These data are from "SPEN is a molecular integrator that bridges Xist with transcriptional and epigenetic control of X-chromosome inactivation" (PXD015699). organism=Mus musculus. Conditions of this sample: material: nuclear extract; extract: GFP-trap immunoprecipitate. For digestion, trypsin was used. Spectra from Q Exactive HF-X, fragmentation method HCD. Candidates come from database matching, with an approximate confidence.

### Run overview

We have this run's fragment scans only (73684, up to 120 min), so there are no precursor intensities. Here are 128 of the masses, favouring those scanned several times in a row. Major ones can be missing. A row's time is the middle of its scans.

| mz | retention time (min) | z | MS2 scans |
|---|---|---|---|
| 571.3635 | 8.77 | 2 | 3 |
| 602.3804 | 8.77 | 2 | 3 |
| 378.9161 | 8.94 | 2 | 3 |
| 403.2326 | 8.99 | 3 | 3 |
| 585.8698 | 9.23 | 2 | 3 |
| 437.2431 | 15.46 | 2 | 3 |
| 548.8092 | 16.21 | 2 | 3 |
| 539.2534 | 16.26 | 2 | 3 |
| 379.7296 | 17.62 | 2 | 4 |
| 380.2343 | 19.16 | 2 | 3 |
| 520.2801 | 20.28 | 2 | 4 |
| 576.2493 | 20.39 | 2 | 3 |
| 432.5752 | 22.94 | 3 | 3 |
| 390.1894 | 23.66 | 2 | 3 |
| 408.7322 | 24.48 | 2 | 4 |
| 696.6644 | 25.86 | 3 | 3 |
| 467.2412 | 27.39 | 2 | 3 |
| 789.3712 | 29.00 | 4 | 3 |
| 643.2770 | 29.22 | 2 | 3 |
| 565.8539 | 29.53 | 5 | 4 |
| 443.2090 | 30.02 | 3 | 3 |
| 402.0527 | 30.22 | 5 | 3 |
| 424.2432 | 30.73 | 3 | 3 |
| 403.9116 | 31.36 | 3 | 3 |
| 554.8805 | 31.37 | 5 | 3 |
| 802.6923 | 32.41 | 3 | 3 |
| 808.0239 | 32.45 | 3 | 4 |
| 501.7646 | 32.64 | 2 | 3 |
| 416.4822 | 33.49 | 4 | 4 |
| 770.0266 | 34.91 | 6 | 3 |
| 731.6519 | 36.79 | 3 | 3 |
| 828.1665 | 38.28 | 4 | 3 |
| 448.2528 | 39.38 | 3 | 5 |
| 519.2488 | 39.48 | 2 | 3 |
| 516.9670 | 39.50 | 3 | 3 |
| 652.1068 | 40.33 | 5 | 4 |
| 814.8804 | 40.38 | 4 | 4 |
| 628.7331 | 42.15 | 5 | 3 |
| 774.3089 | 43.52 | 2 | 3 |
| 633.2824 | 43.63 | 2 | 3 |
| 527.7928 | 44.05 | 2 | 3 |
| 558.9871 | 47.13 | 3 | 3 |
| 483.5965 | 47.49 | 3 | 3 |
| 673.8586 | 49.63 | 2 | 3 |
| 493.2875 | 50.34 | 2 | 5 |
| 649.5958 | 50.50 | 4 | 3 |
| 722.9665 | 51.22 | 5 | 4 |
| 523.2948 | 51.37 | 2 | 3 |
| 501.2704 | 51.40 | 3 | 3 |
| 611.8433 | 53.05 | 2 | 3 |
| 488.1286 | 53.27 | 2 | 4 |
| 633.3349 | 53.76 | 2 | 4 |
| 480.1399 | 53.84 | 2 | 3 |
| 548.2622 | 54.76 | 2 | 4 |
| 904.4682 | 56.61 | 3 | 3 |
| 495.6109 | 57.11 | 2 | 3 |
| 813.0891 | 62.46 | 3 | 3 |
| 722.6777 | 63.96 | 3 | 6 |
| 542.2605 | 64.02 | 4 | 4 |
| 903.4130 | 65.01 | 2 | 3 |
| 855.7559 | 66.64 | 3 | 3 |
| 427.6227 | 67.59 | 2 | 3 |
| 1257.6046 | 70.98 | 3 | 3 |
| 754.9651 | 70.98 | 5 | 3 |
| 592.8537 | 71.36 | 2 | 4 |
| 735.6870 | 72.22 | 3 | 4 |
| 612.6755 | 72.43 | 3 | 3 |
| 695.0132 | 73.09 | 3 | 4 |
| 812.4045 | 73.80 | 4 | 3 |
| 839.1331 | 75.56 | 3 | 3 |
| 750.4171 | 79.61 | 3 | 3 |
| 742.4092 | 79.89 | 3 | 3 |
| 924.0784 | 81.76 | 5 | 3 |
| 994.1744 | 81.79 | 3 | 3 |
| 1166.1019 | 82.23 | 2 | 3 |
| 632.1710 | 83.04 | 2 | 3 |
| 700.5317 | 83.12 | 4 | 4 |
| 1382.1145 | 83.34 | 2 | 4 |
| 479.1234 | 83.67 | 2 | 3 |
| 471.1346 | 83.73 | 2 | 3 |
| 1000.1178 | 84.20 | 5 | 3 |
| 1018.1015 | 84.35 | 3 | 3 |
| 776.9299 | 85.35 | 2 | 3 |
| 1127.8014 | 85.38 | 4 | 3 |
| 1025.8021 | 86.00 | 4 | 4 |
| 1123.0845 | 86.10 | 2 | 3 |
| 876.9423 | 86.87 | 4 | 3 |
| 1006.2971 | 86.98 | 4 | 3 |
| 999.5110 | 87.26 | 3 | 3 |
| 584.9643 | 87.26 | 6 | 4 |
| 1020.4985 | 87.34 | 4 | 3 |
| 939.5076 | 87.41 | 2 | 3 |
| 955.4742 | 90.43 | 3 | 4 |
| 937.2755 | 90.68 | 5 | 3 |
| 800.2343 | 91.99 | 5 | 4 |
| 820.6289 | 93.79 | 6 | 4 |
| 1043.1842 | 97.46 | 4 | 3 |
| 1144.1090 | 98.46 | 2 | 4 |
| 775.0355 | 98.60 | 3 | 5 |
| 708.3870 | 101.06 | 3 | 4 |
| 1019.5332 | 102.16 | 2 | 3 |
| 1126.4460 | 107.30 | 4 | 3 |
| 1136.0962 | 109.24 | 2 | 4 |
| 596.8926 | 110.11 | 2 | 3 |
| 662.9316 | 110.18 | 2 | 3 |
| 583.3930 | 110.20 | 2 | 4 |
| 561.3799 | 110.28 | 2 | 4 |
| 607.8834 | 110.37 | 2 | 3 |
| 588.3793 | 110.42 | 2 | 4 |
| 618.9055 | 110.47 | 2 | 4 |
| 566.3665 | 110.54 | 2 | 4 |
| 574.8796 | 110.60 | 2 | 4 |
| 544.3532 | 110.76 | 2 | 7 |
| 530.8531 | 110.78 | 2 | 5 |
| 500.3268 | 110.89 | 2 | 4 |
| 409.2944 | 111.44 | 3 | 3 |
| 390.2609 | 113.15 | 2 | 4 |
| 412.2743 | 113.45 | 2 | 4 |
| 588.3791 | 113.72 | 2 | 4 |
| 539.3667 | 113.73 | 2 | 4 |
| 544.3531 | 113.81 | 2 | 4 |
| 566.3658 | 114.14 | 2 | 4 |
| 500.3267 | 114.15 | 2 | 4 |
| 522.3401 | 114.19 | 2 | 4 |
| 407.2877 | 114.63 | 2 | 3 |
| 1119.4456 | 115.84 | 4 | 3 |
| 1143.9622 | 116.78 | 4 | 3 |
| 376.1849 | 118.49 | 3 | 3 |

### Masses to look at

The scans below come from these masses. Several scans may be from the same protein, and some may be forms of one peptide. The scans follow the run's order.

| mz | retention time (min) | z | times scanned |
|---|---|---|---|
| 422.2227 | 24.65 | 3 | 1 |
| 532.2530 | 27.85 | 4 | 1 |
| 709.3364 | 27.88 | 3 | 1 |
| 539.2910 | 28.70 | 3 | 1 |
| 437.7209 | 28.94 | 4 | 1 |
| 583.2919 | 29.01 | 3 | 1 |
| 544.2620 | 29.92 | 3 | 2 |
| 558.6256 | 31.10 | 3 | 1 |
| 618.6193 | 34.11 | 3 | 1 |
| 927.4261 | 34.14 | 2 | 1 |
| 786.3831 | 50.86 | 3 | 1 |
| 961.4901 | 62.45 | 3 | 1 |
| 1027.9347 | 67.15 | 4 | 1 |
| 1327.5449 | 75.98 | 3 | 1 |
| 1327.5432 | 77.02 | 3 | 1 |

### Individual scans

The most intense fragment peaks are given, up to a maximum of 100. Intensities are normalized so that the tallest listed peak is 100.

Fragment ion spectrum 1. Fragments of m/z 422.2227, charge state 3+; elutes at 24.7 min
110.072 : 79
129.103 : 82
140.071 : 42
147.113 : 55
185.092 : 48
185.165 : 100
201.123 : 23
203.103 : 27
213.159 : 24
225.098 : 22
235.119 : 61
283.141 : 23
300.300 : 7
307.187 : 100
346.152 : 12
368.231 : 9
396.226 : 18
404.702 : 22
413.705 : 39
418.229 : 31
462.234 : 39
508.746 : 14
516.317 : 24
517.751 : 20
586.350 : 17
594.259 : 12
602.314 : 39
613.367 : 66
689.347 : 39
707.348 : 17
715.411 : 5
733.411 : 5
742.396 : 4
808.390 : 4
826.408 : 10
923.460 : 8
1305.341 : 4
Fragment ions: 147.113 y(1) +K, 418.229 y(4) +PSS, 602.314 y(6) +PS, 689.347 y(7) +S, 826.408 y(8) +H, 413.705 y(8)^2+, 923.460 y(9) +P, 462.234 y(9)^2+, 213.159 b(2) +LV, 129.103 y(1)-H2O, 808.390 y(8)-H2O, 404.702 y(8)-H2O^2+, 517.751 y(10)-H2O^2+, 742.396 b(7)-H2O, 185.165 a(2), 185.092 internal SP, 225.098 internal HS, 235.119 internal PH, 110.072 H immonium
Proposed peptide: LVEPHSPSPSSK
Estimated probability: 99%
Next best: none
Protein: Zinc finger protein 609 (Znf609, Q8BZ47)

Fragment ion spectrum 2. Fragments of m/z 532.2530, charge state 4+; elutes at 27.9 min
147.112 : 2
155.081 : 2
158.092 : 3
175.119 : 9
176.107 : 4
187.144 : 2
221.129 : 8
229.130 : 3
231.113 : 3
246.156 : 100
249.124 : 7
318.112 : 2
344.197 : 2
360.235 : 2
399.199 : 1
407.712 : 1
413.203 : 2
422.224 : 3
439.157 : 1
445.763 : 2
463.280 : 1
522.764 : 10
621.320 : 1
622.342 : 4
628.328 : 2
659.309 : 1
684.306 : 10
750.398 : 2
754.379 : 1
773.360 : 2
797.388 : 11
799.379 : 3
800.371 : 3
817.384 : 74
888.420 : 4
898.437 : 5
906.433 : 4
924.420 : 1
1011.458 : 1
Fragment ions: 147.112 y(1) +K, 621.320 y(6), 924.420 y(9) +SSE, 1011.458 y(10) +S, 684.306 y(13)^2+ +ELN, 628.328 b(6), 888.420 b(8) +ME
Proposed peptide: SKPLSDMELNSSSEDSKGSK
Estimated probability: 90%
Next best: none
Protein: Zinc finger protein 609 (Znf609, Q8BZ47)

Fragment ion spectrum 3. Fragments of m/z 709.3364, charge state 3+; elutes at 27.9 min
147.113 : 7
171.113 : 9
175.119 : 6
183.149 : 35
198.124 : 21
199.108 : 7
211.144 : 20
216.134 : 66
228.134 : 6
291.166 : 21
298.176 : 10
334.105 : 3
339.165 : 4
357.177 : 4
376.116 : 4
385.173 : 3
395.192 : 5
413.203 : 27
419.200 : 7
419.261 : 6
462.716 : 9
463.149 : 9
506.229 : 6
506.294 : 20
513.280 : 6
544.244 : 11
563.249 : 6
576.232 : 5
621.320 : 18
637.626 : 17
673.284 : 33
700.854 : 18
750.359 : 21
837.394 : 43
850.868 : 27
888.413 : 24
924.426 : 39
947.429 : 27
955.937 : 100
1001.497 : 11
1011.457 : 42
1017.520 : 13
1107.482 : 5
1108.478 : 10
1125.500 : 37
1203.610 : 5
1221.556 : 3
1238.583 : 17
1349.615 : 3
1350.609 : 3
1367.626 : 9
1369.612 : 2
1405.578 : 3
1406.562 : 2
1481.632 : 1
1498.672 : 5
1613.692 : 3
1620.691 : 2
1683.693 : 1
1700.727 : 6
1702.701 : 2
The same neutral mass as scan 2, at another charge and at about the same time. Recurring here: scan 2's b(8), y(1), y(6), y(9) and y(10).
Fragment ions: 147.113 y(1) +K, 291.166 y(3) +GS, 419.261 y(4) +K, 506.294 y(5) +S, 621.320 y(6) +D, 750.359 y(7) +E, 837.394 y(8) +S, 419.200 y(8)^2+, 924.426 y(9) +S, 462.716 y(9)^2+, 1011.457 y(10) +S, 506.229 y(10)^2+, 1125.500 y(11) +N, 563.249 y(11)^2+, 1238.583 y(12) +L, 1367.626 y(13) +E, 1498.672 y(14) +M, 1613.692 y(15) +D, 1700.727 y(16) +S, 850.868 y(16)^2+, 955.937 y(18)^2+ +PL, 637.626 y(18)^3+, 216.134 b(2) +SK, 888.413 b(8), 1001.497 b(9) +L, 1620.691 b(15), 1107.482 y(11)-H2O, 1108.478 y(11)-NH3, 1221.556 y(12)-NH3, 1349.615 y(13)-H2O, 1350.609 y(13)-NH3, 1481.632 y(14)-NH3, 1683.693 y(16)-NH3, 947.429 y(18)-NH3^2+, 198.124 b(2)-H2O, 199.108 b(2)-NH3, 183.149 internal PL-CO, 211.144 internal PL, 228.134 internal LN, 298.176 internal PLS, 334.105 internal SDM, 339.165 internal ELN-H2O, 357.177 internal ELN, 376.116 internal DME, 413.203 internal PLSD, 463.149 internal SDME, 544.244 internal PLSDM, 673.284 internal PLSDME
Proposed peptide: SKPLSDMELNSSSEDSKGSK
Estimated probability: 99%
Next best: none
Protein: Zinc finger protein 609 (Znf609, Q8BZ47)

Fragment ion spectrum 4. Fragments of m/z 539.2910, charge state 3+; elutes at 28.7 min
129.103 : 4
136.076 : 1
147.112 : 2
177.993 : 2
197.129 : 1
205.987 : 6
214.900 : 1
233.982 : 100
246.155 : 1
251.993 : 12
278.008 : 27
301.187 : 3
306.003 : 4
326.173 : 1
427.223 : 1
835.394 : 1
Fragment ions: 147.112 y(1) +K, 301.187 y(3) +PG, 129.103 y(1)-H2O
Proposed peptide: KDSSKELESPLTPGK
Estimated probability: 60%
Next best: none
Protein: Zinc finger protein 609 (Znf609, Q8BZ47), if the peptide is right

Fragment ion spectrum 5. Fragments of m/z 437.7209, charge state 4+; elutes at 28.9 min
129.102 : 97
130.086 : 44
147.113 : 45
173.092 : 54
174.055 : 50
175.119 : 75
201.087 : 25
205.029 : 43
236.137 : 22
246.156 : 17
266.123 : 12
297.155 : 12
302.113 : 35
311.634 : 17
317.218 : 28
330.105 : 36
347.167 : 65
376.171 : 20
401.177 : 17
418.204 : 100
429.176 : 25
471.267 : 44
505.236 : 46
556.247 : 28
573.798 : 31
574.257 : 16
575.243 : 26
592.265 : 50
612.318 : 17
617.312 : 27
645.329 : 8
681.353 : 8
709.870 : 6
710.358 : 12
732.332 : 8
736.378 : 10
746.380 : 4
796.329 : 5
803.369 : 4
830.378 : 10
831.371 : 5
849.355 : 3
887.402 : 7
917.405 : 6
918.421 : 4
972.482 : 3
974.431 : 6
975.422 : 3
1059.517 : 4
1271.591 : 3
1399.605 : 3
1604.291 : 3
Fragment ions: 147.113 y(1) +K, 317.218 y(3) +GI, 573.798 y(11)^2+, 617.312 y(12)^2+ +S, 681.353 y(13)^2+ +K, 709.870 y(14)^2+ +G, 201.087 b(2) +AE, 129.102 y(1)-H2O, 130.086 y(1)-NH3, 173.092 a(2)
Proposed peptide: AEEGKSPFRDAAGDGIK
Estimated probability: 99%
Next best: none
Protein: Zinc finger protein 609 (Znf609, Q8BZ47)

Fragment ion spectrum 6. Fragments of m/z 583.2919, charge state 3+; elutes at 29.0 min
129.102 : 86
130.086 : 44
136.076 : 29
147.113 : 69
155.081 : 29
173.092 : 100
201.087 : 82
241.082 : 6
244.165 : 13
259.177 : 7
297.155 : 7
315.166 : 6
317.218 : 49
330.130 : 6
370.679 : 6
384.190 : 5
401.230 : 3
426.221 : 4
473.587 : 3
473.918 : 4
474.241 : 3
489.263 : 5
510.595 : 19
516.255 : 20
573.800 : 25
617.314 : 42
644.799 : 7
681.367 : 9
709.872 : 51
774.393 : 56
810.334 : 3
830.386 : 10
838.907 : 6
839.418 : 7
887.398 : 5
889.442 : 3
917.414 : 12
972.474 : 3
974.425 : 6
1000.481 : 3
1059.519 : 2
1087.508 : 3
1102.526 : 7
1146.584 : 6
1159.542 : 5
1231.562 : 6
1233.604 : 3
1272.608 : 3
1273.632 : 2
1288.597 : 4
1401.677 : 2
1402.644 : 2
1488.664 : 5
Same neutral mass as scan 5, in a different charge state and at about the same time. Recurring here: scan 5's b(2), y(1), y(3), y(11)^2+, y(12)^2+, y(13)^2+ and y(14)^2+.
Fragment ions: 147.113 y(1) +K, 317.218 y(3) +GI, 489.263 y(5) +GD, 1146.584 y(11), 573.800 y(11)^2+, 1233.604 y(12) +S, 617.314 y(12)^2+, 681.367 y(13)^2+ +K, 709.872 y(14)^2+ +G, 473.587 y(14)^3+, 774.393 y(15)^2+ +E, 838.907 y(16)^2+ +E, 201.087 b(2) +AE, 330.130 b(3) +E, 1488.664 b(15), 129.102 y(1)-H2O, 130.086 y(1)-NH3, 173.092 a(2), 297.155 internal EGK-H2O, 315.166 internal EGK, 401.230 internal PFR, 516.255 internal PFRD, 473.918 y(14)^3+ isotope
Proposed peptide: AEEGKSPFRDAAGDGIK
Estimated probability: 99%
Next best: none
Protein: Zinc finger protein 609 (Znf609, Q8BZ47)

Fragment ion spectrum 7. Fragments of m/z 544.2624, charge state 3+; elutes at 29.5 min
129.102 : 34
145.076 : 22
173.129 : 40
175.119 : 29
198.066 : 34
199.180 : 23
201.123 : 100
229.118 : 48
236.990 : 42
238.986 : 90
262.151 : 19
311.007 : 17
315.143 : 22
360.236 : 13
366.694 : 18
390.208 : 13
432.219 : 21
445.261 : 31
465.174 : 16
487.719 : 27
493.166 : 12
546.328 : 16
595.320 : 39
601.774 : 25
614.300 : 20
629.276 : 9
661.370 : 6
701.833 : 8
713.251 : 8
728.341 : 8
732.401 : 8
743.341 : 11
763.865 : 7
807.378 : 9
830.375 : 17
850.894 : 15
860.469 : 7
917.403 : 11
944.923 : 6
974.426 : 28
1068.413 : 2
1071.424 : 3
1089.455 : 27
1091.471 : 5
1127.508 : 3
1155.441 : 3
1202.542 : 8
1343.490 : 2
Fragment ions: 175.119 y(1) +R, 262.151 y(2) +S, 390.208 y(3) +Q, 614.300 y(5) +SH, 743.341 y(6) +E, 830.375 y(7) +S, 917.403 y(8) +S, 974.426 y(9) +G, 487.719 y(9)^2+, 1089.455 y(10) +N[+0.9840], 1202.542 y(11) +L, 601.774 y(11)^2+, 701.833 y(13)^2+ +SL, 229.118 b(2) +VE, 201.123 a(2)
Proposed peptide: VESLLN[+0.9840]GSSESHQSR
Estimated probability: 99%
Next best: none
Protein: Zinc finger protein 609 (Znf609, Q8BZ47)

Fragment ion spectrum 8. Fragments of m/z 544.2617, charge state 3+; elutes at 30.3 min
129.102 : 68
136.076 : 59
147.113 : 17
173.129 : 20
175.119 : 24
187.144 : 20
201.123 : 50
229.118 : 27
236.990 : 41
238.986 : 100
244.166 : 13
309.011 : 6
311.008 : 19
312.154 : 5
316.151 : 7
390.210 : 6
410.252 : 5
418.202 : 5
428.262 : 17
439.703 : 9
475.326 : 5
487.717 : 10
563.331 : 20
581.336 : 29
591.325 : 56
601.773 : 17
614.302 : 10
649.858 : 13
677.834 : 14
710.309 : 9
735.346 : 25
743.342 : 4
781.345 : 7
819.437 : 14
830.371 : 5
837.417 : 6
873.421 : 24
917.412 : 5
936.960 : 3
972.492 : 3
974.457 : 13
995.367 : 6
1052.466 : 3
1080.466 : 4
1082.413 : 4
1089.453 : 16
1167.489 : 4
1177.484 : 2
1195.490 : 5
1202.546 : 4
The same precursor as scan 7. Shared peaks include scan 7's y(5), y(6), y(7), y(8), y(9)^2+, y(10), y(11) and y(11)^2+.
Fragment ions: 175.119 y(1) +R, 390.210 y(3) +QS, 614.302 y(5) +SH, 743.342 y(6) +E, 830.371 y(7) +S, 917.412 y(8) +S, 487.717 y(9)^2+ +G, 1089.453 y(10) +N[+0.9840], 1202.546 y(11) +L, 601.773 y(11)^2+, 229.118 b(2) +VE, 316.151 b(3) +S, 201.123 a(2)
Proposed peptide: VESLLN[+0.9840]GSSESHQSR
Estimated probability: 90%
Next best: none
Protein: Zinc finger protein 609 (Znf609, Q8BZ47)

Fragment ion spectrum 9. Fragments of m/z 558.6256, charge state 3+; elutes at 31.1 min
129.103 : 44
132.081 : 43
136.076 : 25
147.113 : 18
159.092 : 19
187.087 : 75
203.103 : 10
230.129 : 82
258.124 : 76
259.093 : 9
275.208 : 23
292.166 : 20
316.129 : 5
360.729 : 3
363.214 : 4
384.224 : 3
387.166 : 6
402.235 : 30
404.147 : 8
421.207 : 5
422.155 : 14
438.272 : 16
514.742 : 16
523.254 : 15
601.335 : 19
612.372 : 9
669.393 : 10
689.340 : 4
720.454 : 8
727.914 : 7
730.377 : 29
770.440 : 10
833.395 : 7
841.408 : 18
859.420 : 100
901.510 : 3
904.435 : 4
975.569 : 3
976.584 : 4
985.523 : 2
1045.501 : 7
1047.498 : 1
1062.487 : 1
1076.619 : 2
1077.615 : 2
Fragment ions: 147.113 y(1) +K, 402.235 y(4) +PGT, 612.372 y(6) +PL, 669.393 y(7) +G, 770.440 y(8) +T, 985.523 y(11) +GSA, 689.340 b(6), 833.395 b(8) +GS, 904.435 b(9) +A, 129.103 y(1)-H2O, 384.224 y(4)-H2O
Proposed peptide: VRTNSMGSATGPLPGTK
Estimated probability: 90%
Next best: none
Protein: Zinc finger protein 609 (Znf609, Q8BZ47)
Apparently also in the isolation window: AWEEYYKK (2+, m/z 558.77): 258.124 b(2), 275.208 y(2), 387.166 b(3), 438.272 y(3), 601.335 y(4), 730.377 y(5), 859.420 y(6), 1045.501 y(7)

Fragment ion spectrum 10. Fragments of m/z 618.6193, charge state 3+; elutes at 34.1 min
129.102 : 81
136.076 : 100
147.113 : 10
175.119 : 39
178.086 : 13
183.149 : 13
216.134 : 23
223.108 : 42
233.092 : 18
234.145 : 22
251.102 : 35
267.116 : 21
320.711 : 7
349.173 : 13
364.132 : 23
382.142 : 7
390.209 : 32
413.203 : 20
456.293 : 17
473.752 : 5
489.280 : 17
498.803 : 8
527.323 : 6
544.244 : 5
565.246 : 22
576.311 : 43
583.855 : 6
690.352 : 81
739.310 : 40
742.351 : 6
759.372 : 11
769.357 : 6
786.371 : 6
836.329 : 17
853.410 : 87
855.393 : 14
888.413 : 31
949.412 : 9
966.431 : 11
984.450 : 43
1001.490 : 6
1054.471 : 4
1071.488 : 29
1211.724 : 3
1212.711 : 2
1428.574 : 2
Relative to scan 2, this peptide measures about 272.15 Da lighter. Shared peaks include scan 2's b(8) and y(1). Shifted by that mass: that scan's y(6) to 349.173 (y(3) here), y(10) to 739.310 (y(7) here).
Fragment ions: 147.113 y(1) +K, 234.145 y(2) +S, 349.173 y(3) +D, 565.246 y(5) +SE, 739.310 y(7) +SS, 966.431 y(9) +LN, 1428.574 y(13), 216.134 b(2) +SK, 759.372 b(7), 888.413 b(8) +E, 1001.490 b(9) +L, 129.102 y(1)-H2O, 836.329 y(8)-NH3, 949.412 y(9)-NH3, 742.351 b(7)-NH3, 413.203 internal PLSD, 544.244 internal PLSDM
Proposed peptide: SKPLSDMELNSSSEDSK
Estimated probability: 99%
Next best: none
Protein: Zinc finger protein 609 (Znf609, Q8BZ47)
Apparently also in the isolation window: YSMYNSVSQR (2+, m/z 617.78): 175.119 y(1), 251.102 b(2), 382.142 b(3), 390.209 y(3), 489.280 y(4), 576.311 y(5), 690.352 y(6), 853.410 y(7), 984.450 y(8), 1071.488 y(9)

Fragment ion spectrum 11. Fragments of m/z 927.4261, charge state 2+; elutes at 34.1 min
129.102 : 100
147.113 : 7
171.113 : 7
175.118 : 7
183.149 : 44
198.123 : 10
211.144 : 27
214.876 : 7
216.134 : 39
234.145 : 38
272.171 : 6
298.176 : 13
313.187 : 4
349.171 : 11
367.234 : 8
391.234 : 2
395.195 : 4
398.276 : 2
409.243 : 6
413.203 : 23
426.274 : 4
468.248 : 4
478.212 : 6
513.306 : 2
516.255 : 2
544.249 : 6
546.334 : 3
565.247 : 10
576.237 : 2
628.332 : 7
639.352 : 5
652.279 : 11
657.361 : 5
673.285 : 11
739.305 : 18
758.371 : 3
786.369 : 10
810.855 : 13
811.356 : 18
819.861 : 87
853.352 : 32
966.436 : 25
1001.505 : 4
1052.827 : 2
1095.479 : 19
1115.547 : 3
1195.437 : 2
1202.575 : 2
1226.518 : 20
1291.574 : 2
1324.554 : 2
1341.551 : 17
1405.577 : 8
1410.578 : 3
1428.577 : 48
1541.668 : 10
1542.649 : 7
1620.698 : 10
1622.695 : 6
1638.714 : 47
The same neutral mass as scan 10, at another charge and at about the same time. The peaks in common include scan 10's b(9), y(1), y(2), y(3), y(5), y(7), y(9) and y(13).
Fragment ions: 147.113 y(1) +K, 234.145 y(2) +S, 349.171 y(3) +D, 478.212 y(4) +E, 565.247 y(5) +S, 652.279 y(6) +S, 739.305 y(7) +S, 853.352 y(8) +N, 966.436 y(9) +L, 1095.479 y(10) +E, 1226.518 y(11) +M, 1341.551 y(12) +D, 1428.577 y(13) +S, 1541.668 y(14) +L, 1638.714 y(15) +P, 819.861 y(15)^2+, 216.134 b(2) +SK, 313.187 b(3) +P, 426.274 b(4) +L, 513.306 b(5) +S, 628.332 b(6) +D, 1001.505 b(9) +MEL, 1115.547 b(10) +N, 1202.575 b(11) +S, 1620.698 b(15), 810.855 b(15)^2+, 129.102 y(1)-H2O, 1410.578 y(13)-H2O, 811.356 y(15)-NH3^2+, 198.123 b(2)-H2O, 409.243 b(4)-NH3, 398.276 a(4), 183.149 internal PL-CO, 211.144 internal PL, 298.176 internal PLS, 413.203 internal PLSD, 673.285 internal PLSDME
Proposed peptide: SKPLSDMELNSSSEDSK
Estimated probability: 99%
Next best: none
Protein: Zinc finger protein 609 (Znf609, Q8BZ47)

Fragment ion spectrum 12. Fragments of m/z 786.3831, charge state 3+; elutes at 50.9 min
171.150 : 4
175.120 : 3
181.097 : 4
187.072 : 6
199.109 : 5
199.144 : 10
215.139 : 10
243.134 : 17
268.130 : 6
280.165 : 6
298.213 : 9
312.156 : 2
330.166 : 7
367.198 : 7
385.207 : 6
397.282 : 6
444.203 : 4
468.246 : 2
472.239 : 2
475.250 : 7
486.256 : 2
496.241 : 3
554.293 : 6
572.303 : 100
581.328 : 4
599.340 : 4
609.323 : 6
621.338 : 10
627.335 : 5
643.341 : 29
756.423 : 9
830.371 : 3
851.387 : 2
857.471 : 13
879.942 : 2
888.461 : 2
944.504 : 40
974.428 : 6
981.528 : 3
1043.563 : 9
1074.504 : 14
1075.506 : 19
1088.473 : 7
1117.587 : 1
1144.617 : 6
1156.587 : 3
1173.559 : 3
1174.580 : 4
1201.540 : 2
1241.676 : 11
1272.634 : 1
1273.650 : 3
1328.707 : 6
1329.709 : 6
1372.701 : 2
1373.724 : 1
Compared with scan 7, the neutral mass is about 726.36 Da heavier. Recurring here: scan 7's y(1), y(7) and y(9).
Fragment ions: 175.120 y(1) +R, 830.371 y(7), 974.428 y(9) +GS, 1088.473 y(10) +N, 187.072 b(2) +DA, 1156.587 b(12)
Proposed peptide: DAAGDGIKVESLLNGSSESHQSR
Estimated probability: 90%
Next best: none
Protein: Zinc finger protein 609 (Znf609, Q8BZ47)

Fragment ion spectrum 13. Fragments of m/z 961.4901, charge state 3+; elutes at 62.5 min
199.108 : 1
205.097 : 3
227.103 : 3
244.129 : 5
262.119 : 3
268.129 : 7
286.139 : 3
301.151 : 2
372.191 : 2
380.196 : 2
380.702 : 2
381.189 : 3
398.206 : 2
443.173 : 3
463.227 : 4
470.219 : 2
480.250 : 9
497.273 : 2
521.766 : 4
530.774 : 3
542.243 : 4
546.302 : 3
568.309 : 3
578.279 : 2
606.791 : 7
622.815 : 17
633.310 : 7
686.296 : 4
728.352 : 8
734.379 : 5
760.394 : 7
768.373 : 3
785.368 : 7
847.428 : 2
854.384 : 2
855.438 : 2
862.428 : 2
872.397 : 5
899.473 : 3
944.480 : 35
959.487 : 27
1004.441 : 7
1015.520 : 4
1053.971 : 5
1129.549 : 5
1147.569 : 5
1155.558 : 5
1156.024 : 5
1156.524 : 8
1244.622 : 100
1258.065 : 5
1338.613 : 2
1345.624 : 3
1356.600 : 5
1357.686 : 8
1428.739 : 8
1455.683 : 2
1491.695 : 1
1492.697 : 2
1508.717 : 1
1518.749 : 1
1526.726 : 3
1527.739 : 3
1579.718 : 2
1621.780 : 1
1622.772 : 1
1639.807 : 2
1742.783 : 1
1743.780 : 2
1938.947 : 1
Fragment ions: 463.227 y(5), 760.394 y(8) +PSI, 380.702 y(8)^2+, 847.428 y(9) +S, 944.480 y(10) +P, 1015.520 y(11) +A, 1129.549 y(12) +N, 1345.624 y(14) +TD, 1492.697 y(15) +F, 1579.718 y(16) +S, 1742.783 y(17) +Y, 899.473 b(9), 1938.947 b(18), 372.191 y(8)-NH3^2+, 1743.780 y(17) isotope
Proposed peptide: LASIKAEADKIYSFTDNAPSPSIGGSSR
Estimated probability: 90%
Next best: none
Protein: Zinc finger protein 609 (Znf609, Q8BZ47)

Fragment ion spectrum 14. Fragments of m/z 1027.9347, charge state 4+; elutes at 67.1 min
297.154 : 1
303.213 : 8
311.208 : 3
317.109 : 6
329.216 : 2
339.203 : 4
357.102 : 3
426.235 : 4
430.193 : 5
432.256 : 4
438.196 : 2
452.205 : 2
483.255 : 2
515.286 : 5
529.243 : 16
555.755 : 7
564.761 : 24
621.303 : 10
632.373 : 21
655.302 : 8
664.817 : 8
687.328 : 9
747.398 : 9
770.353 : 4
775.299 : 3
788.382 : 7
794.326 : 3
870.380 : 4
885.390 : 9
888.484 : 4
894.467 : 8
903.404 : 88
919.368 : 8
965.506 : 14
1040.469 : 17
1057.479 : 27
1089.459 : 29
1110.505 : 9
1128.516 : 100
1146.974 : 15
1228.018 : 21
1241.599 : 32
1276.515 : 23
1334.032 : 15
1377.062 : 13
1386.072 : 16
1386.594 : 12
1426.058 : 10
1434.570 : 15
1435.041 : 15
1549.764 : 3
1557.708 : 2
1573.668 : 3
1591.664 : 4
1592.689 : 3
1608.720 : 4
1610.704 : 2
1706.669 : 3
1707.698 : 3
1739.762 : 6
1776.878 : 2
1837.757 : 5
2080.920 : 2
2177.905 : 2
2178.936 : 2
Fragment ions: 303.213 y(2) +RK, 432.256 y(3) +E, 632.373 y(5) +SL, 747.398 y(6) +D, 894.467 y(7) +F, 965.506 y(8) +A, 483.255 y(8)^2+, 1591.664 y(13), 919.368 y(15)^2+ +MD, 2177.905 y(19), 1089.459 y(19)^2+, 1146.974 y(20)^2+ +D, 1276.515 y(23)^2+ +GSD, 1334.032 y(24)^2+ +D, 1434.570 y(26)^2+ +SN, 329.216 b(3) +KLS, 515.286 b(5) +GE, 687.328 b(7) +GD, 788.382 b(8) +T, 903.404 b(9) +D, 452.205 b(9)^2+, 1057.479 b(11) +PG, 529.243 b(11)^2+, 1128.516 b(12) +A, 564.761 b(12)^2+, 1241.599 b(13) +L, 621.303 b(13)^2+, 664.817 b(14)^2+ +S, 1557.708 b(16) +ND, 1573.668 y(13)-H2O, 1608.720 y(14)-H3PO4, 1739.762 y(15)-H3PO4, 870.380 y(15)-H3PO4^2+, 1426.058 y(26)-NH3^2+, 311.208 b(3)-H2O, 885.390 b(9)-H2O, 1110.505 b(12)-H2O, 555.755 b(12)-H2O^2+, 317.109 internal SND, 339.203 internal PGAL, 426.235 internal PGALS, 430.193 internal LSND
Proposed peptide: KLSGEGDTDPGALSNDGSDDGPSVMDETS[+79.9663]NDAFDSLERK
Estimated probability: 70%
Next best: KLSGEGDTDPGALSNDGSDDGPSVMDET[+79.9663]SNDAFDSLERK [30%]
Protein: Zinc finger protein 609 (Znf609, Q8BZ47)

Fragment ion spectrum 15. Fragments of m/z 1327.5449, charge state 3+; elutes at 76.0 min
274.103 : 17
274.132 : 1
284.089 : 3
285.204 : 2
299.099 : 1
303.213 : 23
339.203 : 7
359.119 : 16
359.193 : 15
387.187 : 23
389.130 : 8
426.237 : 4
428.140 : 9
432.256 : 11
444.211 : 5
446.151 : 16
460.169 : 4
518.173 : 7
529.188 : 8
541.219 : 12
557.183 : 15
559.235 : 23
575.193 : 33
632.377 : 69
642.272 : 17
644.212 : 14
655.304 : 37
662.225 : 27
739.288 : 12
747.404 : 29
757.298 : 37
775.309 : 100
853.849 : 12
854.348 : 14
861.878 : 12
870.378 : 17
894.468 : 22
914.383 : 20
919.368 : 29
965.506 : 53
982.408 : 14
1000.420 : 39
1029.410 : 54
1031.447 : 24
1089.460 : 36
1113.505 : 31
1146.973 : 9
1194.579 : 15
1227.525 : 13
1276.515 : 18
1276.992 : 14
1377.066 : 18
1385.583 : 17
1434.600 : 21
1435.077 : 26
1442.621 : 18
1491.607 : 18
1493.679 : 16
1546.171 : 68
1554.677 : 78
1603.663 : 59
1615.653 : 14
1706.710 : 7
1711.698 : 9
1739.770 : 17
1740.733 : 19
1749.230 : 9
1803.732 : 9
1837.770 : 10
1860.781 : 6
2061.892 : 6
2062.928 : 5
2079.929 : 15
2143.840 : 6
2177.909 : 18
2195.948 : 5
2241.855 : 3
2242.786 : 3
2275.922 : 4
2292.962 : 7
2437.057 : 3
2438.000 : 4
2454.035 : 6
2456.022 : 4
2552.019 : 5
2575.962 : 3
Fragment ions: 303.213 y(2) +RK, 432.256 y(3) +E, 632.377 y(5) +SL, 747.404 y(6) +D, 894.468 y(7) +F, 965.506 y(8) +A, 1194.579 y(10) +ND, 1706.710 y(14), 853.849 y(14)^2+, 919.368 y(15)^2+ +M, 2177.909 y(19), 1089.460 y(19)^2+, 2292.962 y(20) +D, 1146.973 y(20)^2+, 2552.019 y(23) +GSD, 1276.515 y(23)^2+, 1603.663 y(30)^2+, 1711.698 y(32)^2+ +TD, 387.187 b(4), 444.211 b(5) +G, 559.235 b(6) +D, 775.309 b(8) +TD, 1000.420 b(11) +PGA, 1113.505 b(12) +L, 1803.732 b(19), 285.204 y(2)-H2O, 1493.679 y(13)-H3PO4, 1739.770 y(15)-H3PO4, 870.378 y(15)-H3PO4^2+, 2079.929 y(19)-H3PO4, 2275.922 y(20)-NH3, 2454.035 y(23)-H3PO4, 1227.525 y(23)-H3PO4^2+, 1385.583 y(26)-H3PO4^2+, 1554.677 y(30)-H3PO4^2+, 541.219 b(6)-H2O, 642.272 b(7)-H2O, 757.298 b(8)-H2O, 854.348 b(9)-H2O, 982.408 b(11)-H2O, 359.193 a(4), 274.103 internal SGE, 339.203 internal PGAL, 359.119 internal GEGD, 389.130 internal GDTD, 426.237 internal PGALS
Proposed peptide: LSGEGDTDPGALSNDGSDDGPSVMDETS[+79.9663]NDAFDSLERK
Estimated probability: 70%
Next best: LSGEGDTDPGALSNDGSDDGPSVMDET[+79.9663]SNDAFDSLERK [25%]
Protein: Zinc finger protein 609 (Znf609, Q8BZ47)

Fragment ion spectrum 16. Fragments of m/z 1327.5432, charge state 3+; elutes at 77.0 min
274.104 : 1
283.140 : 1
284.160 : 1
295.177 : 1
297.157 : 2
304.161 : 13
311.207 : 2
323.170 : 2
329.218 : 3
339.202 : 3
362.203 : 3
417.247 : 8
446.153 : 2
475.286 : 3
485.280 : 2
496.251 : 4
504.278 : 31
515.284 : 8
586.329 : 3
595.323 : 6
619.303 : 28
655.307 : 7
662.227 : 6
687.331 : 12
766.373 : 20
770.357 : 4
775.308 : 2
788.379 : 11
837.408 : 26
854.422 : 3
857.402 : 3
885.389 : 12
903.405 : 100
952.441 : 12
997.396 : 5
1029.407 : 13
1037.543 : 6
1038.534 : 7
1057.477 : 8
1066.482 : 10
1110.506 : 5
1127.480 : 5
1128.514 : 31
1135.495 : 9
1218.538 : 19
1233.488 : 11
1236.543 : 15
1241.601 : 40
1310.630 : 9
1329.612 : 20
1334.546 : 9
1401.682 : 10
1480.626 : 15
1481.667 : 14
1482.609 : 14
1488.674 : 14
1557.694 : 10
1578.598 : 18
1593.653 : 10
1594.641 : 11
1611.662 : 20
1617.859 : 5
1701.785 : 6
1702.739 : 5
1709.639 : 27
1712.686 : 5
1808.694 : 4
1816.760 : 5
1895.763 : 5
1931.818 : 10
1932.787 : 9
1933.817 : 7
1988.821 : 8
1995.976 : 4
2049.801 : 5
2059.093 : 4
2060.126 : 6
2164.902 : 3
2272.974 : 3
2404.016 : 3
Fragment ions: 304.161 y(2) +ER, 417.247 y(3) +L, 504.278 y(4) +S, 619.303 y(5) +D, 766.373 y(6) +F, 837.408 y(7) +A, 952.441 y(8) +D, 1066.482 y(9) +N, 1233.488 y(10) +S[+79.9663], 1334.546 y(11) +T, 1578.598 y(13) +DE, 1709.639 y(14) +M, 1808.694 y(15) +V, 1895.763 y(16) +S, 2049.801 y(18) +GP, 329.218 b(3) +KLS, 515.284 b(5) +GE, 687.331 b(7) +GD, 788.379 b(8) +T, 903.405 b(9) +D, 1057.477 b(11) +PG, 1128.514 b(12) +A, 1241.601 b(13) +L, 1557.694 b(16) +SND, 1701.785 b(18) +GS, 1816.760 b(19) +D, 1931.818 b(20) +D, 1988.821 b(21) +G, 1135.495 y(10)-H3PO4, 1236.543 y(11)-H3PO4, 1480.626 y(13)-H3PO4, 1611.662 y(14)-H3PO4, 311.207 b(3)-H2O, 770.357 b(8)-H2O, 885.389 b(9)-H2O, 1110.506 b(12)-H2O, 1310.630 b(14)-H2O, 1127.480 b(24)-H2O^2+, 274.104 internal SGE, 284.160 internal PSV, 339.202 internal PGAL
Proposed peptide: KLSGEGDTDPGALSNDGSDDGPSVMDETS[+79.9663]NDAFDSLER
Estimated probability: 98%
Next best: none
Protein: Zinc finger protein 609 (Znf609, Q8BZ47)

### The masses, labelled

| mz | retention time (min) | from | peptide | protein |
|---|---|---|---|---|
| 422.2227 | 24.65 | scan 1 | LVEPHSPSPSSK | Znf609 |
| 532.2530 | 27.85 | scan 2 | SKPLSDMELNSSSEDSKGSK | Znf609 |
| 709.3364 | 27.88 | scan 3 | SKPLSDMELNSSSEDSKGSK | Znf609 |
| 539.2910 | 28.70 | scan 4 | KDSSKELESPLTPGK (uncertain) | Znf609, if the peptide is right |
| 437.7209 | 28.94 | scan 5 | AEEGKSPFRDAAGDGIK | Znf609 |
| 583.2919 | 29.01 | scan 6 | AEEGKSPFRDAAGDGIK | Znf609 |
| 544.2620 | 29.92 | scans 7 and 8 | VESLLN[+0.9840]GSSESHQSR | Znf609 |
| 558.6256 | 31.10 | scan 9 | VRTNSMGSATGPLPGTK | Znf609 |
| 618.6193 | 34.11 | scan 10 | SKPLSDMELNSSSEDSK | Znf609 |
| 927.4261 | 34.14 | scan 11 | SKPLSDMELNSSSEDSK | Znf609 |
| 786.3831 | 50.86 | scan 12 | DAAGDGIKVESLLNGSSESHQSR | Znf609 |
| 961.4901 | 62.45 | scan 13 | LASIKAEADKIYSFTDNAPSPSIGGSSR | Znf609 |
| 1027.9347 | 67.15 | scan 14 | KLSGEGDTDPGALSNDGSDDGPSVMDETS[+79.9663]NDAFDSLERK (site uncertain) | Znf609 |
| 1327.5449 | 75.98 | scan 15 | LSGEGDTDPGALSNDGSDDGPSVMDETS[+79.9663]NDAFDSLERK (site uncertain) | Znf609 |
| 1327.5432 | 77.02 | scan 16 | KLSGEGDTDPGALSNDGSDDGPSVMDETS[+79.9663]NDAFDSLER | Znf609 |

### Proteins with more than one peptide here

- Scans 1, 2, 3, 5, 6, 7, 8, 9, 10, 11, 12, 13, 14, 15 and 16: 11 peptides of Zinc finger protein 609 (Znf609, Q8BZ47). These scans cover residues 442-461, 463-479, 570-581, 591-629 and 752-811 of its 1413 residues. Scan 4 may belong here too.